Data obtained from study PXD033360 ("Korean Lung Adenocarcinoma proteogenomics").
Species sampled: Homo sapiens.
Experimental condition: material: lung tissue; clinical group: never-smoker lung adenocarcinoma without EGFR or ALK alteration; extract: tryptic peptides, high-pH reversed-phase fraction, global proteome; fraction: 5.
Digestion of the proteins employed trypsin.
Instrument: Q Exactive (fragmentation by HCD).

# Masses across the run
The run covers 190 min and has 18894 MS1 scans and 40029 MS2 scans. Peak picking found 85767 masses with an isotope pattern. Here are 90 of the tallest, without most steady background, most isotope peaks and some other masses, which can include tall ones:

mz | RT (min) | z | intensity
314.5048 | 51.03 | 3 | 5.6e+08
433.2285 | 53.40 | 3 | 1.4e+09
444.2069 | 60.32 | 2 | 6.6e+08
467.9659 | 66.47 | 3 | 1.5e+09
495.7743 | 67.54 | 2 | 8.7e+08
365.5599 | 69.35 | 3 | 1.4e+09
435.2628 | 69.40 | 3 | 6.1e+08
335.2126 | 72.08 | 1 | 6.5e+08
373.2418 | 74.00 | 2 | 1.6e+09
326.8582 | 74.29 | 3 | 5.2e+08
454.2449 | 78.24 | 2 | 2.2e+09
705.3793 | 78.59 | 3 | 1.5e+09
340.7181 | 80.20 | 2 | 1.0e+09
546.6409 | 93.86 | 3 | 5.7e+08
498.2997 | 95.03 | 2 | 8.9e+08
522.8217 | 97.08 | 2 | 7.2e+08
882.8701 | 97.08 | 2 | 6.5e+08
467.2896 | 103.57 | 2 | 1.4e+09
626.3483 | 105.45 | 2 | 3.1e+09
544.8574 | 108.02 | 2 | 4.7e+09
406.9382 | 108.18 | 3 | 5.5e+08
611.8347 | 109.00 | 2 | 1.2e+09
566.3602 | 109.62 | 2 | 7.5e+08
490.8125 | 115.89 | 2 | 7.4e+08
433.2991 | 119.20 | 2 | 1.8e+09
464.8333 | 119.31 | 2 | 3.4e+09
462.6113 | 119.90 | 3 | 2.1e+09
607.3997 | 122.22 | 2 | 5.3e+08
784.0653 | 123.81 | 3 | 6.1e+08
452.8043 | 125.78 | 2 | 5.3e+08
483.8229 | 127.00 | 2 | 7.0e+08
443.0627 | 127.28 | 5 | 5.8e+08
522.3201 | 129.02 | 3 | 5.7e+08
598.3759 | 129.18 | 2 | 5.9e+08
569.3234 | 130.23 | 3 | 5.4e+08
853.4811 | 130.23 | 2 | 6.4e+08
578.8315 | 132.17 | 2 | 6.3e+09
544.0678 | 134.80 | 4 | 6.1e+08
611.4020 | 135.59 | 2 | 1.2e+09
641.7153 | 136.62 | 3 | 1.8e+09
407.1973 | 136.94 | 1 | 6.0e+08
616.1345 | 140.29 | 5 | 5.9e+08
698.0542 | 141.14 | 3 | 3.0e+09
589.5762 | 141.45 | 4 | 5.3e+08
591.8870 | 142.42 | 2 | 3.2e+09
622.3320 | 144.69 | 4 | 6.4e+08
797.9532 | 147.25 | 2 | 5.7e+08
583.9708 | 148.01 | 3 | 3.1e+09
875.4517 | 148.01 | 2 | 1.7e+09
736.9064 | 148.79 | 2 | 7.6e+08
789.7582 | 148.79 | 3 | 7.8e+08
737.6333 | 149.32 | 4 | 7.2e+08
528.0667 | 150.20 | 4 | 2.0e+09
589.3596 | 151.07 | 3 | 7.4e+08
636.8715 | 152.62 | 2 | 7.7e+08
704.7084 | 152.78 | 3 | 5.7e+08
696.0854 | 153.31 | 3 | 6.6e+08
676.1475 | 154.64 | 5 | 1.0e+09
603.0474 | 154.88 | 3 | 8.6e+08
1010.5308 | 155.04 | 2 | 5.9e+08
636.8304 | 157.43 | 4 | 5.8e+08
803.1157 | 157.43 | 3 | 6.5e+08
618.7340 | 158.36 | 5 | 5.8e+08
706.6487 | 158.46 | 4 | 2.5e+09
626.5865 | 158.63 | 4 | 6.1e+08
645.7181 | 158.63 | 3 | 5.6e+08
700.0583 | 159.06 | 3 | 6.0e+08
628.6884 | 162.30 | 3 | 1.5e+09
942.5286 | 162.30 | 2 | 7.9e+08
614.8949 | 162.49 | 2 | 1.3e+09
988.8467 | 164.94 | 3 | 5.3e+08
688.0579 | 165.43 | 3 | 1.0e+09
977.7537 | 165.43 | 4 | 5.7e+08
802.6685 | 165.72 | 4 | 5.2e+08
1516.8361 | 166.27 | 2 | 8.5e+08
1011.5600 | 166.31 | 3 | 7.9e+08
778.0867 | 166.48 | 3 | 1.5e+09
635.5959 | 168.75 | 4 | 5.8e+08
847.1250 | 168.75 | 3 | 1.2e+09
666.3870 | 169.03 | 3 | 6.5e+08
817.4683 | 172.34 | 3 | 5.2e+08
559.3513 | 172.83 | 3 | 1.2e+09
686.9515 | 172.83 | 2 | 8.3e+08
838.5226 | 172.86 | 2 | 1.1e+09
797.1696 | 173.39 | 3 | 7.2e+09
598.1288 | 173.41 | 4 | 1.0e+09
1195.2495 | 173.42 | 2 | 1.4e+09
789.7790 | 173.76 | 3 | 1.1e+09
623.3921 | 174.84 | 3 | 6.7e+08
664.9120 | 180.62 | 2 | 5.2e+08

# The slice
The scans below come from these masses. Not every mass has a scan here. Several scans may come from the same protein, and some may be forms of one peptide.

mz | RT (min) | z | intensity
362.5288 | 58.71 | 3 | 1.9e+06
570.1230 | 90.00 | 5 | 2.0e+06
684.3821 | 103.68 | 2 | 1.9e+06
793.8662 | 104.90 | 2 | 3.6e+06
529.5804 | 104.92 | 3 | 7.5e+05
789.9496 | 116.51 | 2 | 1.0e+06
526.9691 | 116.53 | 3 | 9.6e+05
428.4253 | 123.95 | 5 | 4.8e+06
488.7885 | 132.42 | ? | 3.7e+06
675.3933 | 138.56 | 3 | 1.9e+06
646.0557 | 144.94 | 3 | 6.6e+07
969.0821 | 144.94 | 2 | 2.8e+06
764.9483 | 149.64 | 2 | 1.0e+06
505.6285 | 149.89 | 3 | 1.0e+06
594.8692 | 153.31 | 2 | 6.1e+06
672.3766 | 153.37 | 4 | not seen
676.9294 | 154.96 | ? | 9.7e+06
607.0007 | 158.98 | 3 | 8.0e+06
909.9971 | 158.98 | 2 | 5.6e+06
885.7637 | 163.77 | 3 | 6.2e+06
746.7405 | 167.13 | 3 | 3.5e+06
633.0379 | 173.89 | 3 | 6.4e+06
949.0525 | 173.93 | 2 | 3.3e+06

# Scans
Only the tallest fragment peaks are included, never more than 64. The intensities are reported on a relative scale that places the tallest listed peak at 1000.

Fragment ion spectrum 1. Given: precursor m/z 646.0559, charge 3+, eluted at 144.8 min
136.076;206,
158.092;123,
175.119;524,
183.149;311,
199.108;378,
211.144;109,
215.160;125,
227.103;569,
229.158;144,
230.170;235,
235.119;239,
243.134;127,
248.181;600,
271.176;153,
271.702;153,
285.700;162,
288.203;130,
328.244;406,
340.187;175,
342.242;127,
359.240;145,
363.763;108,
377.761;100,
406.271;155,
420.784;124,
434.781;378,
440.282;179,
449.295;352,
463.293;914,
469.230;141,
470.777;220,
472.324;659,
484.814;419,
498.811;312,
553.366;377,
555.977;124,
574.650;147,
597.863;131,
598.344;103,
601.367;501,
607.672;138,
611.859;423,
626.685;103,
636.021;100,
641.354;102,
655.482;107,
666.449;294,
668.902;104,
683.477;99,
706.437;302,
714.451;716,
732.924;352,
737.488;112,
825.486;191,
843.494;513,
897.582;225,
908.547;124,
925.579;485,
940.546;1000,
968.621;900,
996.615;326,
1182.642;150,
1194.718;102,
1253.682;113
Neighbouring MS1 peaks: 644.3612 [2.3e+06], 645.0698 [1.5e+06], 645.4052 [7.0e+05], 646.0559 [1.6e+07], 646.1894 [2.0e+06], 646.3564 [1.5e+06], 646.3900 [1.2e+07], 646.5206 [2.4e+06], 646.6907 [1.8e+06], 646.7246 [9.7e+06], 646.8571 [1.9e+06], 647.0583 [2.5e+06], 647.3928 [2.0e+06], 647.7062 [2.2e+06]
Fragment annotation: [(940.55, "y8"), (463.29, "b8++"), (968.62, "a9"), (714.45, "y6"), (472.32, "y4"), (227.10, "internal PE"), (175.12, "y1"), (843.49, "y7"), (601.37, "y5"), (925.58, "b8"), (611.86, "b11++"), (434.78, "b7++"), (199.11, "internal PE-CO"), (553.37, "b3-NH3"), (732.92, "b13++"), (996.62, "b9"), (498.81, "b9++"), (666.45, "b4-NH3"), (230.17, "intact tag"), (897.58, "a8"), (470.78, "y8++"), (825.49, "y7-H2O"), (440.28, "b2-NH3"), (340.19, "internal PEI"), (285.70, "b3++"), (406.27, "b6++"), (271.18, "y2-NH3"), (1182.64, "y12"), (359.24, "y3"), (229.16, "b2++"), (469.23, "internal PEIE"), (288.20, "y2"), (342.24, "b4++"), (243.13, "internal EI"), (908.55, "b8-NH3"), (158.09, "y1-NH3"), (1253.68, "y13"), (737.49, "b5-NH3"), (655.48, "a4"), (377.76, "b5++"), (683.48, "b4")]
Proposed peptides:
1) [TMT6plex]-RALIAGGGAPEIELALR (firm)

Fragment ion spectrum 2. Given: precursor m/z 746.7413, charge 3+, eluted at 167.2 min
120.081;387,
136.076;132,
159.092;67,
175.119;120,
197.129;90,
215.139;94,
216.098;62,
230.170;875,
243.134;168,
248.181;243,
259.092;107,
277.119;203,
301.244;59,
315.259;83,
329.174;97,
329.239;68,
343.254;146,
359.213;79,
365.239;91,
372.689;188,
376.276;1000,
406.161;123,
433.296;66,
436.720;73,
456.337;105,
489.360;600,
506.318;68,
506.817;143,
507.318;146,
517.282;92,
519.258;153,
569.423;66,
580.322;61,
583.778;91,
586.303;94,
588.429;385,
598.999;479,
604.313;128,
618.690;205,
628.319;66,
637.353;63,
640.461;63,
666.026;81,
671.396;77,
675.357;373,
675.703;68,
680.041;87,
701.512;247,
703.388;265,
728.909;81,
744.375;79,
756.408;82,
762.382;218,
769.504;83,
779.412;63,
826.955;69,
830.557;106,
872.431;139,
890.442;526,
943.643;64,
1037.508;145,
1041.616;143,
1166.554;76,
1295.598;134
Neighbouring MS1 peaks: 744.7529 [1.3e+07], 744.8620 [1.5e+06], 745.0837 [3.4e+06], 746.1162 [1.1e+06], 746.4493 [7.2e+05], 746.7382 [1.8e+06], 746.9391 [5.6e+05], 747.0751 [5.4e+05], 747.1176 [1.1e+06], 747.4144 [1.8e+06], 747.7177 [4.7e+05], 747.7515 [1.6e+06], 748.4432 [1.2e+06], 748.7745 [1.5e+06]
Fragment annotation: [(376.28, "y1"), (230.17, "intact tag"), (489.36, "y2"), (890.44, "b7"), (120.08, "immonium F"), (588.43, "y3"), (675.36, "b5"), (701.51, "y4"), (762.38, "b6"), (277.12, "internal FE"), (243.13, "internal EL"), (1037.51, "b8"), (872.43, "b7-H2O"), (1295.60, "b10"), (604.31, "b4"), (406.16, "internal FEE"), (259.09, "internal EE"), (830.56, "y5"), (215.14, "internal EL-CO"), (586.30, "b4-H2O"), (517.28, "b3"), (744.38, "b6-H2O"), (359.21, "b1"), (1166.55, "b9"), (943.64, "y6"), (216.10, "internal SQ")]
Proposed peptides:
1) [TMT6plex]-EASSASQFEELEIVLK[TMT6plex] (good)

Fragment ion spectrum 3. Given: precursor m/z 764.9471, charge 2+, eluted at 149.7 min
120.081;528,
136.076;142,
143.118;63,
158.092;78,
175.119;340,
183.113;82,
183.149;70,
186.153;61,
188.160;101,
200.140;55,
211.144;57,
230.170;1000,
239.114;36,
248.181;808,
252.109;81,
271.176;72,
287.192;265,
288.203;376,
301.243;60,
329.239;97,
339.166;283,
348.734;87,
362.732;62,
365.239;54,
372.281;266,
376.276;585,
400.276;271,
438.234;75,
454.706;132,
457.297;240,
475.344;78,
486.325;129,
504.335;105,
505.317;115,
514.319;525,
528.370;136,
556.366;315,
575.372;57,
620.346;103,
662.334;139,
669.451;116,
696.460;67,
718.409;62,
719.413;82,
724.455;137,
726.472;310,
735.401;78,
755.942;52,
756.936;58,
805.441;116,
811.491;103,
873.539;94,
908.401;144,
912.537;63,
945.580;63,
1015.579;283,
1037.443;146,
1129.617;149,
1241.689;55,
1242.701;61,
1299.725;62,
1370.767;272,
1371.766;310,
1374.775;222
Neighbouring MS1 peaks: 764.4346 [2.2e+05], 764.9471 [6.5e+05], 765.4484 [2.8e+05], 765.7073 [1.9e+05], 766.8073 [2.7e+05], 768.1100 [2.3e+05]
Fragment annotation: [(230.17, "intact tag"), (514.32, "b3"), (288.20, "y2"), (175.12, "y1"), (1015.58, "y9"), (400.28, "b2"), (372.28, "a2"), (287.19, "b1"), (1129.62, "y10"), (724.46, "b5"), (486.33, "a3"), (805.44, "y7"), (811.49, "b6"), (158.09, "y1-NH3"), (271.18, "y2-NH3"), (696.46, "a5"), (912.54, "b7"), (718.41, "y6"), (1242.70, "y11"), (1241.69, "b10"), (755.94, "prec-H2O++")]
Proposed peptides:
1) [TMT6plex]-GLNPISTVTELR (firm)

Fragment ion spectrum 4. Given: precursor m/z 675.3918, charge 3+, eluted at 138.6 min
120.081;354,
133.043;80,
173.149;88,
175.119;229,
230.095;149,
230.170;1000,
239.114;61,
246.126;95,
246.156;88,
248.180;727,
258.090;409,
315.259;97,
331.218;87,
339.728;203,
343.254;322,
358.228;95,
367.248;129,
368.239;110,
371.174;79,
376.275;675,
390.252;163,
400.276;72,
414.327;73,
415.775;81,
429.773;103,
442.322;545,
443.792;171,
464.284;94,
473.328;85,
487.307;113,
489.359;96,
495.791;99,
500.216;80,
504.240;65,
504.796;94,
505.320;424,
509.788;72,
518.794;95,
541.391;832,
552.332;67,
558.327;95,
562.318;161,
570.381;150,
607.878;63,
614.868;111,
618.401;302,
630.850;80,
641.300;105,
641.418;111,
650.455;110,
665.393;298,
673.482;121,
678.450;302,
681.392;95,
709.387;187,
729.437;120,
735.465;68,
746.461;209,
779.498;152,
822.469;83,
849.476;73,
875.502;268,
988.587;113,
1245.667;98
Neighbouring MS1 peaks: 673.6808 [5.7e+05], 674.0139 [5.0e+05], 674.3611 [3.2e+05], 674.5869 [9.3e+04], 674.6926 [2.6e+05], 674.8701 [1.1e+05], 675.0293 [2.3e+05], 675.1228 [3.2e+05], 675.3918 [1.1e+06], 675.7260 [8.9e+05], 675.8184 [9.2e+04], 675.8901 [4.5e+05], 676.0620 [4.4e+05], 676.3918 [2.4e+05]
Fragment annotation: [(230.17, "intact tag"), (541.39, "b3"), (376.28, "y1"), (442.32, "b2"), (505.32, "y2"), (258.09, "internal PC[Carbamidomethyl]"), (343.25, "b1"), (618.40, "y3"), (678.45, "b4"), (875.50, "y5"), (746.46, "y4"), (339.73, "b4++"), (390.25, "b5++"), (779.50, "b5"), (230.10, "internal PC[Carbamidomethyl]-CO"), (729.44, "y4-NH3"), (988.59, "y6"), (487.31, "y2-H2O"), (650.46, "a4"), (429.77, "b6-H2O++"), (1245.67, "y8"), (315.26, "a1"), (518.79, "b7++"), (500.22, "internal PC[Carbamidomethyl]IE"), (133.04, "immonium C(cam)"), (630.85, "b9-H2O++"), (371.17, "internal PC[Carbamidomethyl]I"), (414.33, "a2"), (509.79, "b7-H2O++"), (239.11, "internal HT")]
Proposed peptides:
1) [TMT6plex]-IVVHTPC[Carbamidomethyl]IEQLEK[TMT6plex] (firm)

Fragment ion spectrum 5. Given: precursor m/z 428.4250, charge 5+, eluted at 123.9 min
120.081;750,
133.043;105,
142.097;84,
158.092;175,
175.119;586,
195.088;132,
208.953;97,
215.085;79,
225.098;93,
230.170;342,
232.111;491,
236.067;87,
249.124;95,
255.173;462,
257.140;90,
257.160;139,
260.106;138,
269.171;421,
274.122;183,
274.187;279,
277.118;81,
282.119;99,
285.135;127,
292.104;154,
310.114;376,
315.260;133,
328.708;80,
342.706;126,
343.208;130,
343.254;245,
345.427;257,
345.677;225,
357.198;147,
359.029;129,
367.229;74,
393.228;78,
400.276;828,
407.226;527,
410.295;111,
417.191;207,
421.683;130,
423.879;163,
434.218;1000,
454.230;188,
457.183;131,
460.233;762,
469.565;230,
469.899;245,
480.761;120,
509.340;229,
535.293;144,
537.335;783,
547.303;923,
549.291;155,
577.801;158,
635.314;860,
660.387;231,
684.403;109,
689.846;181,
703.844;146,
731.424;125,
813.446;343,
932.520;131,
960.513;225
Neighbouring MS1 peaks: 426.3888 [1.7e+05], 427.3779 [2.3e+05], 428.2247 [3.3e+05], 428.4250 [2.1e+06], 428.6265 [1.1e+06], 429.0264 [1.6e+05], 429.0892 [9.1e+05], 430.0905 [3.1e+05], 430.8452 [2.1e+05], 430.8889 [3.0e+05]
Fragment annotation: [(434.22, "y3"), (547.30, "y4"), (635.31, "b9++"), (400.28, "b2"), (537.34, "b3"), (120.08, "immonium F"), (175.12, "y1"), (407.23, "b5++"), (232.11, "internal C[Carbamidomethyl]V-CO"), (269.17, "b3++"), (310.11, "internal HGD"), (813.45, "b5"), (230.17, "intact tag"), (274.19, "y2"), (469.90, "b10+++ iso1"), (343.25, "b1"), (660.39, "y5"), (469.57, "b10+++"), (509.34, "a3"), (960.51, "b6"), (417.19, "y3-NH3"), (274.12, "internal LC[Carbamidomethyl]"), (158.09, "y1-NH3"), (423.88, "b9+++"), (577.80, "b8++"), (549.29, "b7++"), (703.84, "b10++"), (257.16, "y2-NH3"), (260.11, "internal C[Carbamidomethyl]V"), (315.26, "a1"), (195.09, "internal GH"), (457.18, "internal FHGD"), (932.52, "a6"), (343.21, "b4++ iso1"), (285.14, "internal HF"), (342.71, "b4++"), (731.42, "y6"), (480.76, "b6++"), (684.40, "b4"), (133.04, "immonium C(cam)"), (249.12, "internal FE-CO"), (257.14, "internal HF-CO"), (277.12, "internal FE")]
Proposed peptides:
1) [TMT6plex]-IGHFEFHGDHALLC[Carbamidomethyl]VR at M+1 (firm)

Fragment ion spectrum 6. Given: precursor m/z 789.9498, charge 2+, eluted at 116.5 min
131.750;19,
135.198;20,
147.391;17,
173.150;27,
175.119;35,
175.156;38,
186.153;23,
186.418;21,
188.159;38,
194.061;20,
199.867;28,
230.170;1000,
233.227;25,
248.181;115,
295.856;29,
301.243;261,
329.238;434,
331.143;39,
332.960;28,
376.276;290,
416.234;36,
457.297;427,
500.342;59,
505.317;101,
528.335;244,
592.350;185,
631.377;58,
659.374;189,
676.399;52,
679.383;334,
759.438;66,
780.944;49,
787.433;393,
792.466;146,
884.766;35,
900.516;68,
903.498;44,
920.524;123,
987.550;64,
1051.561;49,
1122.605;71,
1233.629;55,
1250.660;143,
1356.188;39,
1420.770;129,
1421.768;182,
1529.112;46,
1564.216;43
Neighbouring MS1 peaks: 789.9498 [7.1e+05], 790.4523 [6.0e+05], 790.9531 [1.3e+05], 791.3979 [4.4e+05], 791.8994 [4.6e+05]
Fragment annotation: [(230.17, "intact tag"), (329.24, "b1"), (457.30, "b2"), (787.43, "b5"), (679.38, "y4"), (376.28, "y1"), (301.24, "a1"), (528.34, "b3"), (659.37, "b4"), (592.35, "y3"), (792.47, "y5"), (1250.66, "y9"), (920.52, "y6"), (505.32, "y2"), (1122.61, "y8"), (900.52, "b6"), (759.44, "a5"), (987.55, "b7"), (500.34, "a3"), (631.38, "a4"), (1233.63, "y9-NH3"), (1051.56, "y7"), (780.94, "prec-H2O++"), (903.50, "y6-NH3"), (331.14, "internal QAM")]
Proposed peptides:
1) [TMT6plex]-VQAMQISSEK[TMT6plex] (firm)

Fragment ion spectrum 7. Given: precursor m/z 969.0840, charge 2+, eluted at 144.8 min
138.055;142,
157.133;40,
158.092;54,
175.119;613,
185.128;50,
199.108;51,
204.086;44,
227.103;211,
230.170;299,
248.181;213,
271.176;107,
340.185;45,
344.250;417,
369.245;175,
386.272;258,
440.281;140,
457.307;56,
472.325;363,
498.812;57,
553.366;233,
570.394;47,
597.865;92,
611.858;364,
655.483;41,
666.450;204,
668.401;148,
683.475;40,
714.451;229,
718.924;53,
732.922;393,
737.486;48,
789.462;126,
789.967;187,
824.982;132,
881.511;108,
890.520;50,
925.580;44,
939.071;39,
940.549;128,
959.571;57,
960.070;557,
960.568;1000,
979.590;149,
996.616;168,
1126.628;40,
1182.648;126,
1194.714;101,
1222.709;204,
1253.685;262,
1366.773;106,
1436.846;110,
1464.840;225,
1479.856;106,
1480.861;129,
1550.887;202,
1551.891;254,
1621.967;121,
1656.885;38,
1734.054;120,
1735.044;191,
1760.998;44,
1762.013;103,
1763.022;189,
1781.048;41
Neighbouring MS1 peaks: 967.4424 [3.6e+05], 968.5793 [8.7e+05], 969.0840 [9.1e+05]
Fragment annotation: [(960.57, "prec-NH3++ iso1"), (175.12, "y1"), (960.07, "prec-NH3++"), (732.92, "b13++"), (611.86, "b11++"), (472.33, "y4"), (230.17, "intact tag"), (1253.69, "y13"), (386.27, "b1"), (1551.89, "y16 iso1"), (553.37, "b3-NH3"), (714.45, "y6"), (1464.84, "b13"), (227.10, "internal PE"), (1222.71, "b11"), (666.45, "b4-NH3"), (1550.89, "y16"), (789.97, "b14++ iso1"), (996.62, "b9"), (979.59, "b9-NH3"), (668.40, "b12++"), (440.28, "b2-NH3"), (824.98, "b15++"), (1480.86, "y15 iso1"), (940.55, "y8"), (789.46, "b14++"), (1182.65, "y12"), (1436.85, "a13"), (271.18, "y2-NH3"), (1479.86, "y15"), (1366.77, "y14"), (1194.71, "a11"), (498.81, "b9++"), (959.57, "prec-H2O++"), (457.31, "b2"), (158.09, "y1-NH3"), (199.11, "internal PE-CO"), (185.13, "internal AL"), (737.49, "b5-NH3"), (570.39, "b3"), (340.19, "internal PEI"), (925.58, "b8"), (655.48, "a4"), (683.48, "b4"), (157.13, "internal AL-CO")]
Proposed peptides:
1) [TMT6plex]-RALIAGGGAPEIELALR at M+1 (firm)

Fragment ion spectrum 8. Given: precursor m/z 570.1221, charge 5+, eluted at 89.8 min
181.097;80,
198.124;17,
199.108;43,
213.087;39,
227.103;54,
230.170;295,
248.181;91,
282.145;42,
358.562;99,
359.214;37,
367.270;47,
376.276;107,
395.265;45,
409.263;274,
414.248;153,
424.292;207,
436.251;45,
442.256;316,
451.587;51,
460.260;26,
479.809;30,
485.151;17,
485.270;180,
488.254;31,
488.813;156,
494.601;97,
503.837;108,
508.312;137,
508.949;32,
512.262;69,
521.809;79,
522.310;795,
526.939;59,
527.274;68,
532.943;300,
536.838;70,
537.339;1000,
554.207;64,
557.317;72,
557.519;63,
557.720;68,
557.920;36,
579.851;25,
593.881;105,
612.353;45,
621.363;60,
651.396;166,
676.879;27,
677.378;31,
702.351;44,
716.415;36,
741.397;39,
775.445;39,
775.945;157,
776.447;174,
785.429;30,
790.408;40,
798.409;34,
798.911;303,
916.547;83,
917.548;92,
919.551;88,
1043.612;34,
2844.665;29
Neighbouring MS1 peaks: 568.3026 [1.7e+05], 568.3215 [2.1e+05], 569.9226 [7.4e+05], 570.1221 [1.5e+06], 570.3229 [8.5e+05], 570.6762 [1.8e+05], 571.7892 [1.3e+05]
Fragment annotation: [(537.34, "y5++"), (522.31, "b5++"), (230.17, "intact tag"), (409.26, "b3++"), (424.29, "y3++"), (651.40, "y7++"), (488.81, "y4++"), (376.28, "y1"), (593.88, "y6++"), (358.56, "y5+++"), (557.32, "prec-CH4SO^5"), (557.72, "prec-CH4SO^5 iso2"), (557.52, "prec-CH4SO^5 iso1"), (227.10, "internal PE"), (367.27, "y2++"), (199.11, "internal PE-CO"), (359.21, "b1"), (557.92, "prec-CH4SO^5 iso3"), (1043.61, "b5"), (479.81, "y4-H2O++"), (460.26, "b2")]
Proposed peptides:
1) [TMT6plex]-ETK[TMT6plex]PEPM[Oxidation]EEDLPENK[TMT6plex]K[TMT6plex] (good)

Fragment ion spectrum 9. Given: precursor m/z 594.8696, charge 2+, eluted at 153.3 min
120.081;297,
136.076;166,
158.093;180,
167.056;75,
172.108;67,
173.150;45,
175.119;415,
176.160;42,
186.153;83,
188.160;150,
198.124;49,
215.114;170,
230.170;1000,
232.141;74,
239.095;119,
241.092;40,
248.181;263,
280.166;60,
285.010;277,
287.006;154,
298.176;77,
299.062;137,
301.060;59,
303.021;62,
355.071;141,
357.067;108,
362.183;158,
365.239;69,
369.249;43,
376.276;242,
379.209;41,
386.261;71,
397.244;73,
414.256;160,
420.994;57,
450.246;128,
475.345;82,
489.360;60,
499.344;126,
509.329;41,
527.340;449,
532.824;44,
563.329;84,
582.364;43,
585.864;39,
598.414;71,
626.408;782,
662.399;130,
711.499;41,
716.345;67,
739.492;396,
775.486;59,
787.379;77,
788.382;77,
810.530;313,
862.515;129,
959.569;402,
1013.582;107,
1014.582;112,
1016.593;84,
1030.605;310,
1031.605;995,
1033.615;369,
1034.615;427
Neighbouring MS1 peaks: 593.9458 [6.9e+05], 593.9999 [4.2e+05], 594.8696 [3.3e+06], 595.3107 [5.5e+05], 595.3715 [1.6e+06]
Fragment annotation: [(230.17, "intact tag"), (626.41, "b4"), (527.34, "b3"), (175.12, "y1"), (739.49, "b5"), (810.53, "b6"), (120.08, "immonium F"), (158.09, "y1-NH3"), (215.11, "y2-NH3"), (414.26, "b2"), (362.18, "y3-NH3"), (662.40, "y6"), (862.52, "y8"), (450.25, "y4"), (499.34, "a3"), (563.33, "y5"), (232.14, "y2"), (386.26, "a2"), (598.41, "a4"), (775.49, "y7"), (379.21, "y3"), (711.50, "a5"), (509.33, "b3-H2O"), (585.86, "prec-H2O++")]
Proposed peptides:
1) [TMT6plex]-PSLVIAFGR (firm)

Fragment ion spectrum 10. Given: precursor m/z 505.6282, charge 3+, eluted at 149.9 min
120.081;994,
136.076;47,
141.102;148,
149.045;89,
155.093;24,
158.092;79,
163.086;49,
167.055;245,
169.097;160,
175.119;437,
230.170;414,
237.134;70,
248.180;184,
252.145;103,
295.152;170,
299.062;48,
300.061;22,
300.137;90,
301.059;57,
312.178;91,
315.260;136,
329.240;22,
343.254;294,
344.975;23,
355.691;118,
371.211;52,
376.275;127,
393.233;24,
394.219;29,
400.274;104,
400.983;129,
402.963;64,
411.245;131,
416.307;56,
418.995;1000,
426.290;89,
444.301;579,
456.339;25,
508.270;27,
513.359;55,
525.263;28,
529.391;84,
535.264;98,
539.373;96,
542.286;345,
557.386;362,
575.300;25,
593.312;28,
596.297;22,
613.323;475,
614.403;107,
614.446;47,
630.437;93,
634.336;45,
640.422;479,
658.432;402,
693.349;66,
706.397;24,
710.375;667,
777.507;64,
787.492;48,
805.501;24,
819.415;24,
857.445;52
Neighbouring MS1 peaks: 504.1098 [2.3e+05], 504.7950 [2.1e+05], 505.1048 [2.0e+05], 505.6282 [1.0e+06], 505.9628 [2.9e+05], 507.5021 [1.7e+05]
Fragment annotation: [(120.08, "immonium F"), (710.38, "y6"), (444.30, "b2"), (640.42, "b4-H2O"), (613.32, "y5"), (175.12, "y1"), (230.17, "intact tag"), (658.43, "b4"), (557.39, "b3"), (542.29, "y4"), (343.25, "b1"), (295.15, "y2-NH3"), (169.10, "internal PA"), (141.10, "internal PA-CO"), (315.26, "a1"), (411.25, "y3"), (355.69, "y6++"), (539.37, "b3-H2O"), (630.44, "a4"), (312.18, "y2"), (300.14, "internal PAM"), (426.29, "b2-H2O"), (529.39, "a3"), (158.09, "y1-NH3"), (237.13, "internal VH"), (693.35, "y6-NH3"), (777.51, "a5"), (416.31, "a2"), (857.45, "y7"), (787.49, "b5-H2O"), (394.22, "y3-NH3"), (525.26, "y4-NH3"), (393.23, "y3-H2O"), (805.50, "b5"), (596.30, "y5-NH3")]
Proposed peptides:
1) [TMT6plex]-LTITFPAMVHR (firm)

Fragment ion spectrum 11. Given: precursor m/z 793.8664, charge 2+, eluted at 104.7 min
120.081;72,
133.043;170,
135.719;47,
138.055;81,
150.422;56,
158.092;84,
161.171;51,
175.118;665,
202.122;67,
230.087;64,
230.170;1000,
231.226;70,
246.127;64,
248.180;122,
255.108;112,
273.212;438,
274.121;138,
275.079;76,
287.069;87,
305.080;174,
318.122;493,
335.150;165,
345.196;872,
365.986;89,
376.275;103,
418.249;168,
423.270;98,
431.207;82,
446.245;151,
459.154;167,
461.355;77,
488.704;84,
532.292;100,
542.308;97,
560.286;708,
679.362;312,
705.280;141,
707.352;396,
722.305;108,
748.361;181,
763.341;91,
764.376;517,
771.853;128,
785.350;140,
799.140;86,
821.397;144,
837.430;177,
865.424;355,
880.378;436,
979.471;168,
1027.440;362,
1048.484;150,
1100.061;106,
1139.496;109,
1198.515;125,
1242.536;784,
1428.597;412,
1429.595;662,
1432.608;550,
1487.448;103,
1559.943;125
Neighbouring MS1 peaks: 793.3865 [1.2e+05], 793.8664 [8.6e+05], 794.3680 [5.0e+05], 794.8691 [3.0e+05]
Fragment annotation: [(230.17, "intact tag"), (345.20, "b1"), (1242.54, "y10"), (560.29, "b3"), (175.12, "y1"), (764.38, "b5"), (318.12, "y2-NH3"), (880.38, "y7"), (707.35, "b4"), (1027.44, "y8"), (865.42, "b6"), (679.36, "a4"), (837.43, "a6"), (133.04, "immonium C(cam)"), (979.47, "b7"), (418.25, "a2"), (335.15, "y2"), (446.25, "b2"), (705.28, "y5-NH3"), (785.35, "prec-NH3++"), (274.12, "internal C[Carbamidomethyl]I"), (1139.50, "b8"), (722.31, "y5"), (532.29, "a3"), (158.09, "y1-NH3"), (431.21, "y3-NH3"), (275.08, "internal NC[Carbamidomethyl]"), (120.08, "immonium F"), (246.13, "internal C[Carbamidomethyl]I-CO")]
Proposed peptides:
1) [TMT6plex]-DTNFGTNC[Carbamidomethyl]IC[Carbamidomethyl]R (firm)

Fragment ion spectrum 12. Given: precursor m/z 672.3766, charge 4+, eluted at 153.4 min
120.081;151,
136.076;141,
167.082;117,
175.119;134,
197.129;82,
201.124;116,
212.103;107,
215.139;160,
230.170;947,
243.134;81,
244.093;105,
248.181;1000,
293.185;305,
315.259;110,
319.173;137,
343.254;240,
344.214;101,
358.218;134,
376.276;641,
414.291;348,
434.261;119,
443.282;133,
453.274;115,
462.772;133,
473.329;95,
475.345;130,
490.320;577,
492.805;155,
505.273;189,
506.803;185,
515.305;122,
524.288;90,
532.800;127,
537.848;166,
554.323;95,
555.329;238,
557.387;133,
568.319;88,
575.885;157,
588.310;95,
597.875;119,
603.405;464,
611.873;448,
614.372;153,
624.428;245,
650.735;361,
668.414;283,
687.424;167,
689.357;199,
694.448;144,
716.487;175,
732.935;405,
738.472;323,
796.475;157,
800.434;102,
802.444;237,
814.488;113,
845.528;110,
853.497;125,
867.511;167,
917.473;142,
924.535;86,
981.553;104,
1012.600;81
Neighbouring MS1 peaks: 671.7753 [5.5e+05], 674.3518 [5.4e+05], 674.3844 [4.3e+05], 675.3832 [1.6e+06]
Fragment annotation: [(230.17, "intact tag"), (611.87, "b9++"), (732.94, "b11++"), (668.41, "b10++"), (555.33, "b8++"), (802.44, "y8-CH4SO"), (689.36, "y7-CH4SO"), (505.27, "y5"), (506.80, "b7++"), (917.47, "y9-CH4SO"), (319.17, "y3"), (175.12, "y1"), (358.22, "b4++"), (588.31, "y6-H2O"), (1012.60, "b7")]
Proposed peptides:
1) [TMT6plex]-TLRDPSLPLLELQDIM[Oxidation]TSVSGR (good)

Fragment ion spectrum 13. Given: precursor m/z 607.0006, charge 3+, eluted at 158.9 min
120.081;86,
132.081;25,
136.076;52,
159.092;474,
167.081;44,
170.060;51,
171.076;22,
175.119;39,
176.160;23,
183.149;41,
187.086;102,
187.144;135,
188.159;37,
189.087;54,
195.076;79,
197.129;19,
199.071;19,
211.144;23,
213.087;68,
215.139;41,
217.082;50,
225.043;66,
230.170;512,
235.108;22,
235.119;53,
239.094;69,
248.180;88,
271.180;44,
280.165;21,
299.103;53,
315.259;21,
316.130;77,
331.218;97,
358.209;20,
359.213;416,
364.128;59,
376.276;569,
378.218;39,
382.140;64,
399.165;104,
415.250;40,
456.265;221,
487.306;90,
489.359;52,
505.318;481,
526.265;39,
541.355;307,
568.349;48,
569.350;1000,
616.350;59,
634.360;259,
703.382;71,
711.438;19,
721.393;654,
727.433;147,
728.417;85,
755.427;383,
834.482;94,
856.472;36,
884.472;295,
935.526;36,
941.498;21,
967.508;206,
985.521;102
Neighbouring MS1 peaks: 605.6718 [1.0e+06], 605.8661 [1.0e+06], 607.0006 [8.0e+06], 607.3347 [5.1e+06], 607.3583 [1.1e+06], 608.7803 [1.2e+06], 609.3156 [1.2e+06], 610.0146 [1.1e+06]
Fragment annotation: [(569.35, "b3"), (721.39, "y4"), (376.28, "y1"), (230.17, "intact tag"), (505.32, "y2"), (159.09, "immonium W"), (359.21, "b1"), (755.43, "b4"), (541.36, "a3"), (884.47, "b5"), (634.36, "y3"), (456.27, "b2"), (967.51, "b6-H2O"), (727.43, "a4"), (187.14, "internal TL-CO"), (985.52, "b6"), (331.22, "a1"), (834.48, "y5"), (487.31, "y2-H2O"), (316.13, "internal WE"), (703.38, "y4-H2O"), (616.35, "y3-H2O"), (189.09, "internal SE-CO"), (217.08, "internal SE"), (215.14, "internal TL"), (183.15, "internal PI-CO"), (526.27, "internal PIWE"), (935.53, "y6"), (856.47, "a5"), (211.14, "internal PI"), (199.07, "internal SE-H2O"), (197.13, "internal TL-H2O")]
Proposed peptides:
1) [TMT6plex]-EPIWETLSEEK[TMT6plex] (firm)

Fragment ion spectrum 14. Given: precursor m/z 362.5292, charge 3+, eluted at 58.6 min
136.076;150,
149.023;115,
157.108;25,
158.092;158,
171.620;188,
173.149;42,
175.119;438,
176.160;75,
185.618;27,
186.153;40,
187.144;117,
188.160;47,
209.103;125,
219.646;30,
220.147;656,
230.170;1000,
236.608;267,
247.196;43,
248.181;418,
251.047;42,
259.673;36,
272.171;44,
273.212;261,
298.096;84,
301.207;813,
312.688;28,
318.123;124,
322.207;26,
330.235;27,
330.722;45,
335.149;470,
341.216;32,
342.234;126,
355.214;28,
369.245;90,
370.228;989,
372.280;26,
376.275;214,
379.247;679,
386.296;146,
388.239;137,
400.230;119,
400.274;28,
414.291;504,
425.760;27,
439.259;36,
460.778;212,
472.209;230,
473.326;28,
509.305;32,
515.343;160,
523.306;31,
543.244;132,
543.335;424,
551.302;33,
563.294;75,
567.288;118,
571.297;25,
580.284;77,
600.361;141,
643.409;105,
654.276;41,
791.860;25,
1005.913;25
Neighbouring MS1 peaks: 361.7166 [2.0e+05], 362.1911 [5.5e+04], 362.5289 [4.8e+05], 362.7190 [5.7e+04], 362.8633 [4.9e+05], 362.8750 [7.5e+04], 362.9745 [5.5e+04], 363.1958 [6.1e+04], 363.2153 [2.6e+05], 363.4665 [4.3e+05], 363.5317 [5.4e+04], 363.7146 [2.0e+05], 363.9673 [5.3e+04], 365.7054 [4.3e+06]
Fragment annotation: [(230.17, "intact tag"), (301.21, "b1"), (414.29, "b2"), (335.15, "y2"), (175.12, "y1"), (543.34, "b3"), (236.61, "y3++"), (273.21, "a1"), (472.21, "y3"), (515.34, "a3"), (158.09, "y1-NH3"), (386.30, "a2"), (543.24, "y4"), (318.12, "y2-NH3"), (654.28, "y5-H2O"), (157.11, "y1-H2O")]
Proposed peptides:
1) [TMT6plex]-ALEAHC[Carbamidomethyl]R (firm)

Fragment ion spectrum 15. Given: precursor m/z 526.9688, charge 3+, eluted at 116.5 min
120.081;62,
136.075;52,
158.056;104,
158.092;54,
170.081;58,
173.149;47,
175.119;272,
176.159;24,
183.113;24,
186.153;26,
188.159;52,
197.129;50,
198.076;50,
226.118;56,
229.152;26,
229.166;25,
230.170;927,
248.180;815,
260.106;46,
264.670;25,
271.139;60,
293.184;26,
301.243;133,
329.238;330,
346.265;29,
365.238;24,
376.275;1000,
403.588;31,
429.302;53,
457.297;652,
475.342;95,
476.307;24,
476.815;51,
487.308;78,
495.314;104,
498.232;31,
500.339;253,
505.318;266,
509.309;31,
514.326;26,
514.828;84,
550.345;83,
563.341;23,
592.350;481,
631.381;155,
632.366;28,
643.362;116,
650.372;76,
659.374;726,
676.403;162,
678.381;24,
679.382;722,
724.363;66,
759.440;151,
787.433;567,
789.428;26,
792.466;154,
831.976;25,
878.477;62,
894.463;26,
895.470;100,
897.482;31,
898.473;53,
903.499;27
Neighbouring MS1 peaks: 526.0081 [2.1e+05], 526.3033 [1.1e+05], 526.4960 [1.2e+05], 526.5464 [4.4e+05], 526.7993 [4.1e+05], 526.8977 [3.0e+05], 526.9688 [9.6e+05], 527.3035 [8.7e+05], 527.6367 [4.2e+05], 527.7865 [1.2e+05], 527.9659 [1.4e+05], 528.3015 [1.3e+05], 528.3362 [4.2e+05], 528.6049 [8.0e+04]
The same neutral mass as scan 6, in a different charge state and at about the same time. Shared peaks include that scan's b2, b4, b5, y1, y2, y3, y4 and y5.
Fragment annotation: [(376.28, "y1"), (230.17, "intact tag"), (659.37, "b4"), (679.38, "y4"), (457.30, "b2"), (787.43, "b5"), (592.35, "y3"), (329.24, "b1"), (505.32, "y2"), (500.34, "a3"), (631.38, "a4"), (792.47, "y5"), (759.44, "a5"), (301.24, "a1"), (487.31, "y2-H2O"), (429.30, "a2"), (260.11, "internal MQ"), (903.50, "y6-NH3")]
Proposed peptides:
1) [TMT6plex]-VQAMQISSEK[TMT6plex] (firm)

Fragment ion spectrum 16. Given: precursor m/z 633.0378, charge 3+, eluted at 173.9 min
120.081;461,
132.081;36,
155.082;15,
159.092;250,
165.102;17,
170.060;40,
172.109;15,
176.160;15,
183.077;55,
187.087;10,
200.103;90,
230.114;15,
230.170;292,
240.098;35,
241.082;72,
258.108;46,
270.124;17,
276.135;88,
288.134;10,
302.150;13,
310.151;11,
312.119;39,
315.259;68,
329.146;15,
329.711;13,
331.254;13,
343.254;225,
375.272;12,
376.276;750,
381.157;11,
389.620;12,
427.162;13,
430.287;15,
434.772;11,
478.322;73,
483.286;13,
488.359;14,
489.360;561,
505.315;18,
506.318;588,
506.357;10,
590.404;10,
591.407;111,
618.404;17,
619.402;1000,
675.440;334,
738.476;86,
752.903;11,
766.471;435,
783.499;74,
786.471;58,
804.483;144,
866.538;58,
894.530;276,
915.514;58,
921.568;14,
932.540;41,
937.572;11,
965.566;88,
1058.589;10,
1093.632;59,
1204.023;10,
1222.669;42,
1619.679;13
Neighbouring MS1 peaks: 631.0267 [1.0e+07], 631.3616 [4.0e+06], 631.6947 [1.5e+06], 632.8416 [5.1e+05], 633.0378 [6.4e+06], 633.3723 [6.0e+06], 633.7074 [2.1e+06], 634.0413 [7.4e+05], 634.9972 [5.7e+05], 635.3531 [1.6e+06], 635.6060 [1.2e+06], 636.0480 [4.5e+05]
Fragment annotation: [(619.40, "b3"), (376.28, "y1"), (506.32, "b2"), (489.36, "y2"), (120.08, "immonium F"), (766.47, "b4"), (675.44, "y3"), (230.17, "intact tag"), (894.53, "b5"), (159.09, "immonium W"), (343.25, "b1"), (804.48, "y4"), (591.41, "a3"), (200.10, "internal QA"), (965.57, "b6"), (276.14, "internal FQ"), (738.48, "a4"), (478.32, "a2"), (315.26, "a1"), (1093.63, "b7"), (866.54, "a5"), (915.51, "y5-NH3"), (786.47, "y4-H2O"), (258.11, "internal QE"), (1222.67, "b8"), (932.54, "y5"), (240.10, "internal QE-H2O"), (329.15, "internal AQE"), (172.11, "internal QA-CO"), (230.11, "internal QE-CO"), (329.71, "y3-NH3++"), (937.57, "a6")]
Proposed peptides:
1) [TMT6plex]-LYLFQAQEWLK[TMT6plex] (firm)

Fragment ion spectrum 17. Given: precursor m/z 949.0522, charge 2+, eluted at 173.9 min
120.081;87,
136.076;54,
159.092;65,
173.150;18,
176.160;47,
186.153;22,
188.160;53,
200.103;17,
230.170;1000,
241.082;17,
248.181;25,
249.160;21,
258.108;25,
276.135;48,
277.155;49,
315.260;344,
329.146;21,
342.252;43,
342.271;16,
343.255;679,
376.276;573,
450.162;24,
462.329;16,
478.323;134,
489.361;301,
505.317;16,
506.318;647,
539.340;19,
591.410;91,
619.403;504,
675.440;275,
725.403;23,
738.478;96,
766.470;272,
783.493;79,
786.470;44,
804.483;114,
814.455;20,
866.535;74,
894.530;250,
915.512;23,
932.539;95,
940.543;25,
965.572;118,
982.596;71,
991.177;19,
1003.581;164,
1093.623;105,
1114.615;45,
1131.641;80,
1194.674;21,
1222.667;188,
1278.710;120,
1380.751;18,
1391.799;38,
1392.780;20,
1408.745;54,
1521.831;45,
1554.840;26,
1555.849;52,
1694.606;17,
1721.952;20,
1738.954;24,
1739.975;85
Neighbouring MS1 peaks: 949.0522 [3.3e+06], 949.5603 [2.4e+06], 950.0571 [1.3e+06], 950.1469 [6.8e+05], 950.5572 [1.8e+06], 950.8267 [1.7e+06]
The same neutral mass as scan 16, at another charge and at about the same time. Shared peaks include that scan's b6, b7, b8, y1, y2, y3, y4 and y5.
Fragment annotation: [(230.17, "intact tag"), (343.26, "b1"), (506.32, "b2"), (376.28, "y1"), (619.40, "b3"), (315.26, "a1"), (489.36, "y2"), (675.44, "y3"), (766.47, "b4"), (894.53, "b5"), (1222.67, "b8"), (1003.58, "y6"), (478.32, "a2"), (1278.71, "y8"), (965.57, "b6"), (804.48, "y4"), (1093.62, "b7"), (738.48, "a4"), (932.54, "y5"), (591.41, "a3"), (120.08, "immonium F"), (1131.64, "y7"), (866.54, "a5"), (159.09, "immonium W"), (1408.75, "b9"), (136.08, "immonium Y"), (277.16, "internal YL"), (276.14, "internal FQ"), (1114.62, "y7-NH3"), (1521.83, "b10"), (786.47, "y4-H2O"), (1391.80, "y9"), (1554.84, "y10"), (258.11, "internal QE"), (940.54, "prec-NH3++"), (915.51, "y5-NH3"), (1194.67, "a8"), (329.15, "internal AQE"), (249.16, "internal YL-CO"), (1380.75, "a9"), (200.10, "internal QA")]
Proposed peptides:
1) [TMT6plex]-LYLFQAQEWLK[TMT6plex] (firm)

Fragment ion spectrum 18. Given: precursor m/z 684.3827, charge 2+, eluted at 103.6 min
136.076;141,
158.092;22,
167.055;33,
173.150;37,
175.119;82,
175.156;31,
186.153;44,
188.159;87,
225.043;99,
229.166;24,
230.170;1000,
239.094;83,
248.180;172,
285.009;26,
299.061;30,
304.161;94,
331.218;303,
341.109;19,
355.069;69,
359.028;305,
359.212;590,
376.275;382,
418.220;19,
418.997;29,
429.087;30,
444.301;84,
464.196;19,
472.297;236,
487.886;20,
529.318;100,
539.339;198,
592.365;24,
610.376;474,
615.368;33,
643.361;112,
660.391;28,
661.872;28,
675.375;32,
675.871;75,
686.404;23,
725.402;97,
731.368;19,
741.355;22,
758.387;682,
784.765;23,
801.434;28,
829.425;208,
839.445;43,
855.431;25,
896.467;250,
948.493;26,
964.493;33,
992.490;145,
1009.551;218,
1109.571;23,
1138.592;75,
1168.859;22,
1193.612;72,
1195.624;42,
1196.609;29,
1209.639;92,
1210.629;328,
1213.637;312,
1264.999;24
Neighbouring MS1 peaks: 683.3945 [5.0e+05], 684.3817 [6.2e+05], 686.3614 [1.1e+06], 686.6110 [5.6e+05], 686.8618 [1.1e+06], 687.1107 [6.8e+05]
Fragment annotation: [(230.17, "intact tag"), (758.39, "b5"), (359.21, "b1"), (610.38, "y3"), (376.28, "y1"), (331.22, "a1"), (896.47, "y6"), (472.30, "b2"), (1009.55, "y7"), (829.43, "b6"), (539.34, "y2"), (992.49, "b7"), (136.08, "immonium Y"), (643.36, "b4"), (529.32, "b3"), (725.40, "y4"), (444.30, "a2"), (675.87, "prec-NH3++"), (839.45, "y5"), (615.37, "a4"), (964.49, "a7"), (675.38, "prec-H2O++"), (801.43, "a6"), (592.37, "y3-H2O"), (741.36, "b5-NH3")]
Proposed peptides:
1) [TMT6plex]-ELGNDAYK[TMT6plex] (firm)

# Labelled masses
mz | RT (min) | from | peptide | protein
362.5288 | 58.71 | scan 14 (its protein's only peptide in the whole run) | [TMT6plex]-ALEAHC[Carbamidomethyl]R | PPP2R5C (rests on one peptide)
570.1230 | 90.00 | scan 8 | [TMT6plex]-ETK[TMT6plex]PEPM[Oxidation]EEDLPENK[TMT6plex]K[TMT6plex] | STIP1
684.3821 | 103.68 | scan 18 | [TMT6plex]-ELGNDAYK[TMT6plex] | STIP1
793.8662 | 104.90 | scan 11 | [TMT6plex]-DTNFGTNC[Carbamidomethyl]IC[Carbamidomethyl]R | BUD31
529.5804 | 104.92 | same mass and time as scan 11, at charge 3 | [TMT6plex]-DTNFGTNC[Carbamidomethyl]IC[Carbamidomethyl]R | BUD31
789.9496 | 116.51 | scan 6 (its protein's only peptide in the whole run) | [TMT6plex]-VQAMQISSEK[TMT6plex] | CDV3 (rests on one peptide)
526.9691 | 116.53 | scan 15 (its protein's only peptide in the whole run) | [TMT6plex]-VQAMQISSEK[TMT6plex] | CDV3 (rests on one peptide)
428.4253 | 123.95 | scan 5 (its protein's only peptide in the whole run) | [TMT6plex]-IGHFEFHGDHALLC[Carbamidomethyl]VR at M+1 | GPR180 (rests on one peptide)
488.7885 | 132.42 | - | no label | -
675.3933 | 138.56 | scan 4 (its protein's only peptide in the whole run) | [TMT6plex]-IVVHTPC[Carbamidomethyl]IEQLEK[TMT6plex] | DGKZ (rests on one peptide)
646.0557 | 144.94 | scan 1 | [TMT6plex]-RALIAGGGAPEIELALR | CCT4
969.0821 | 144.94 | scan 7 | [TMT6plex]-RALIAGGGAPEIELALR at M+1 | CCT4
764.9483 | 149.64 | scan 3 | [TMT6plex]-GLNPISTVTELR | CCT4
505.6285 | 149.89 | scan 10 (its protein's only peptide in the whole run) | [TMT6plex]-LTITFPAMVHR | POLR1A (rests on one peptide)
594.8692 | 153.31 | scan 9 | [TMT6plex]-PSLVIAFGR | LAMP1
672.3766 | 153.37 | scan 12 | [TMT6plex]-TLRDPSLPLLELQDIM[Oxidation]TSVSGR | ACACA
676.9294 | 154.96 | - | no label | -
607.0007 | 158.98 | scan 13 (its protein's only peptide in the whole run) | [TMT6plex]-EPIWETLSEEK[TMT6plex] | MRPS10 (rests on one peptide)
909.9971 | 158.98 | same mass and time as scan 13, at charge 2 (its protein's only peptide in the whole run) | [TMT6plex]-EPIWETLSEEK[TMT6plex] | MRPS10 (rests on one peptide)
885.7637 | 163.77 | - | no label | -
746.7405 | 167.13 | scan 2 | [TMT6plex]-EASSASQFEELEIVLK[TMT6plex] | KTN1
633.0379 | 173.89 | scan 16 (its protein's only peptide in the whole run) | [TMT6plex]-LYLFQAQEWLK[TMT6plex] | GPR180 (rests on one peptide)
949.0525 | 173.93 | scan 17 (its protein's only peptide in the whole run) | [TMT6plex]-LYLFQAQEWLK[TMT6plex] | GPR180 (rests on one peptide)

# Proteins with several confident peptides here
- Scans 1, 3 and 7: 2 peptides of T-complex protein 1 subunit delta (CCT4, P50991). These scans cover residues 419-435 and 470-481 of its 539 residues.
- Scans 5, 16 and 17: 2 peptides of Integral membrane protein GPR180 (GPR180, Q86V85). These scans cover residues 42-57 and 71-81 of its 440 residues.
- Scans 8 and 18: 2 peptides of Stress-induced-phosphoprotein 1 (STIP1, P31948). These scans cover residues 208-223 and 230-237 of its 543 residues.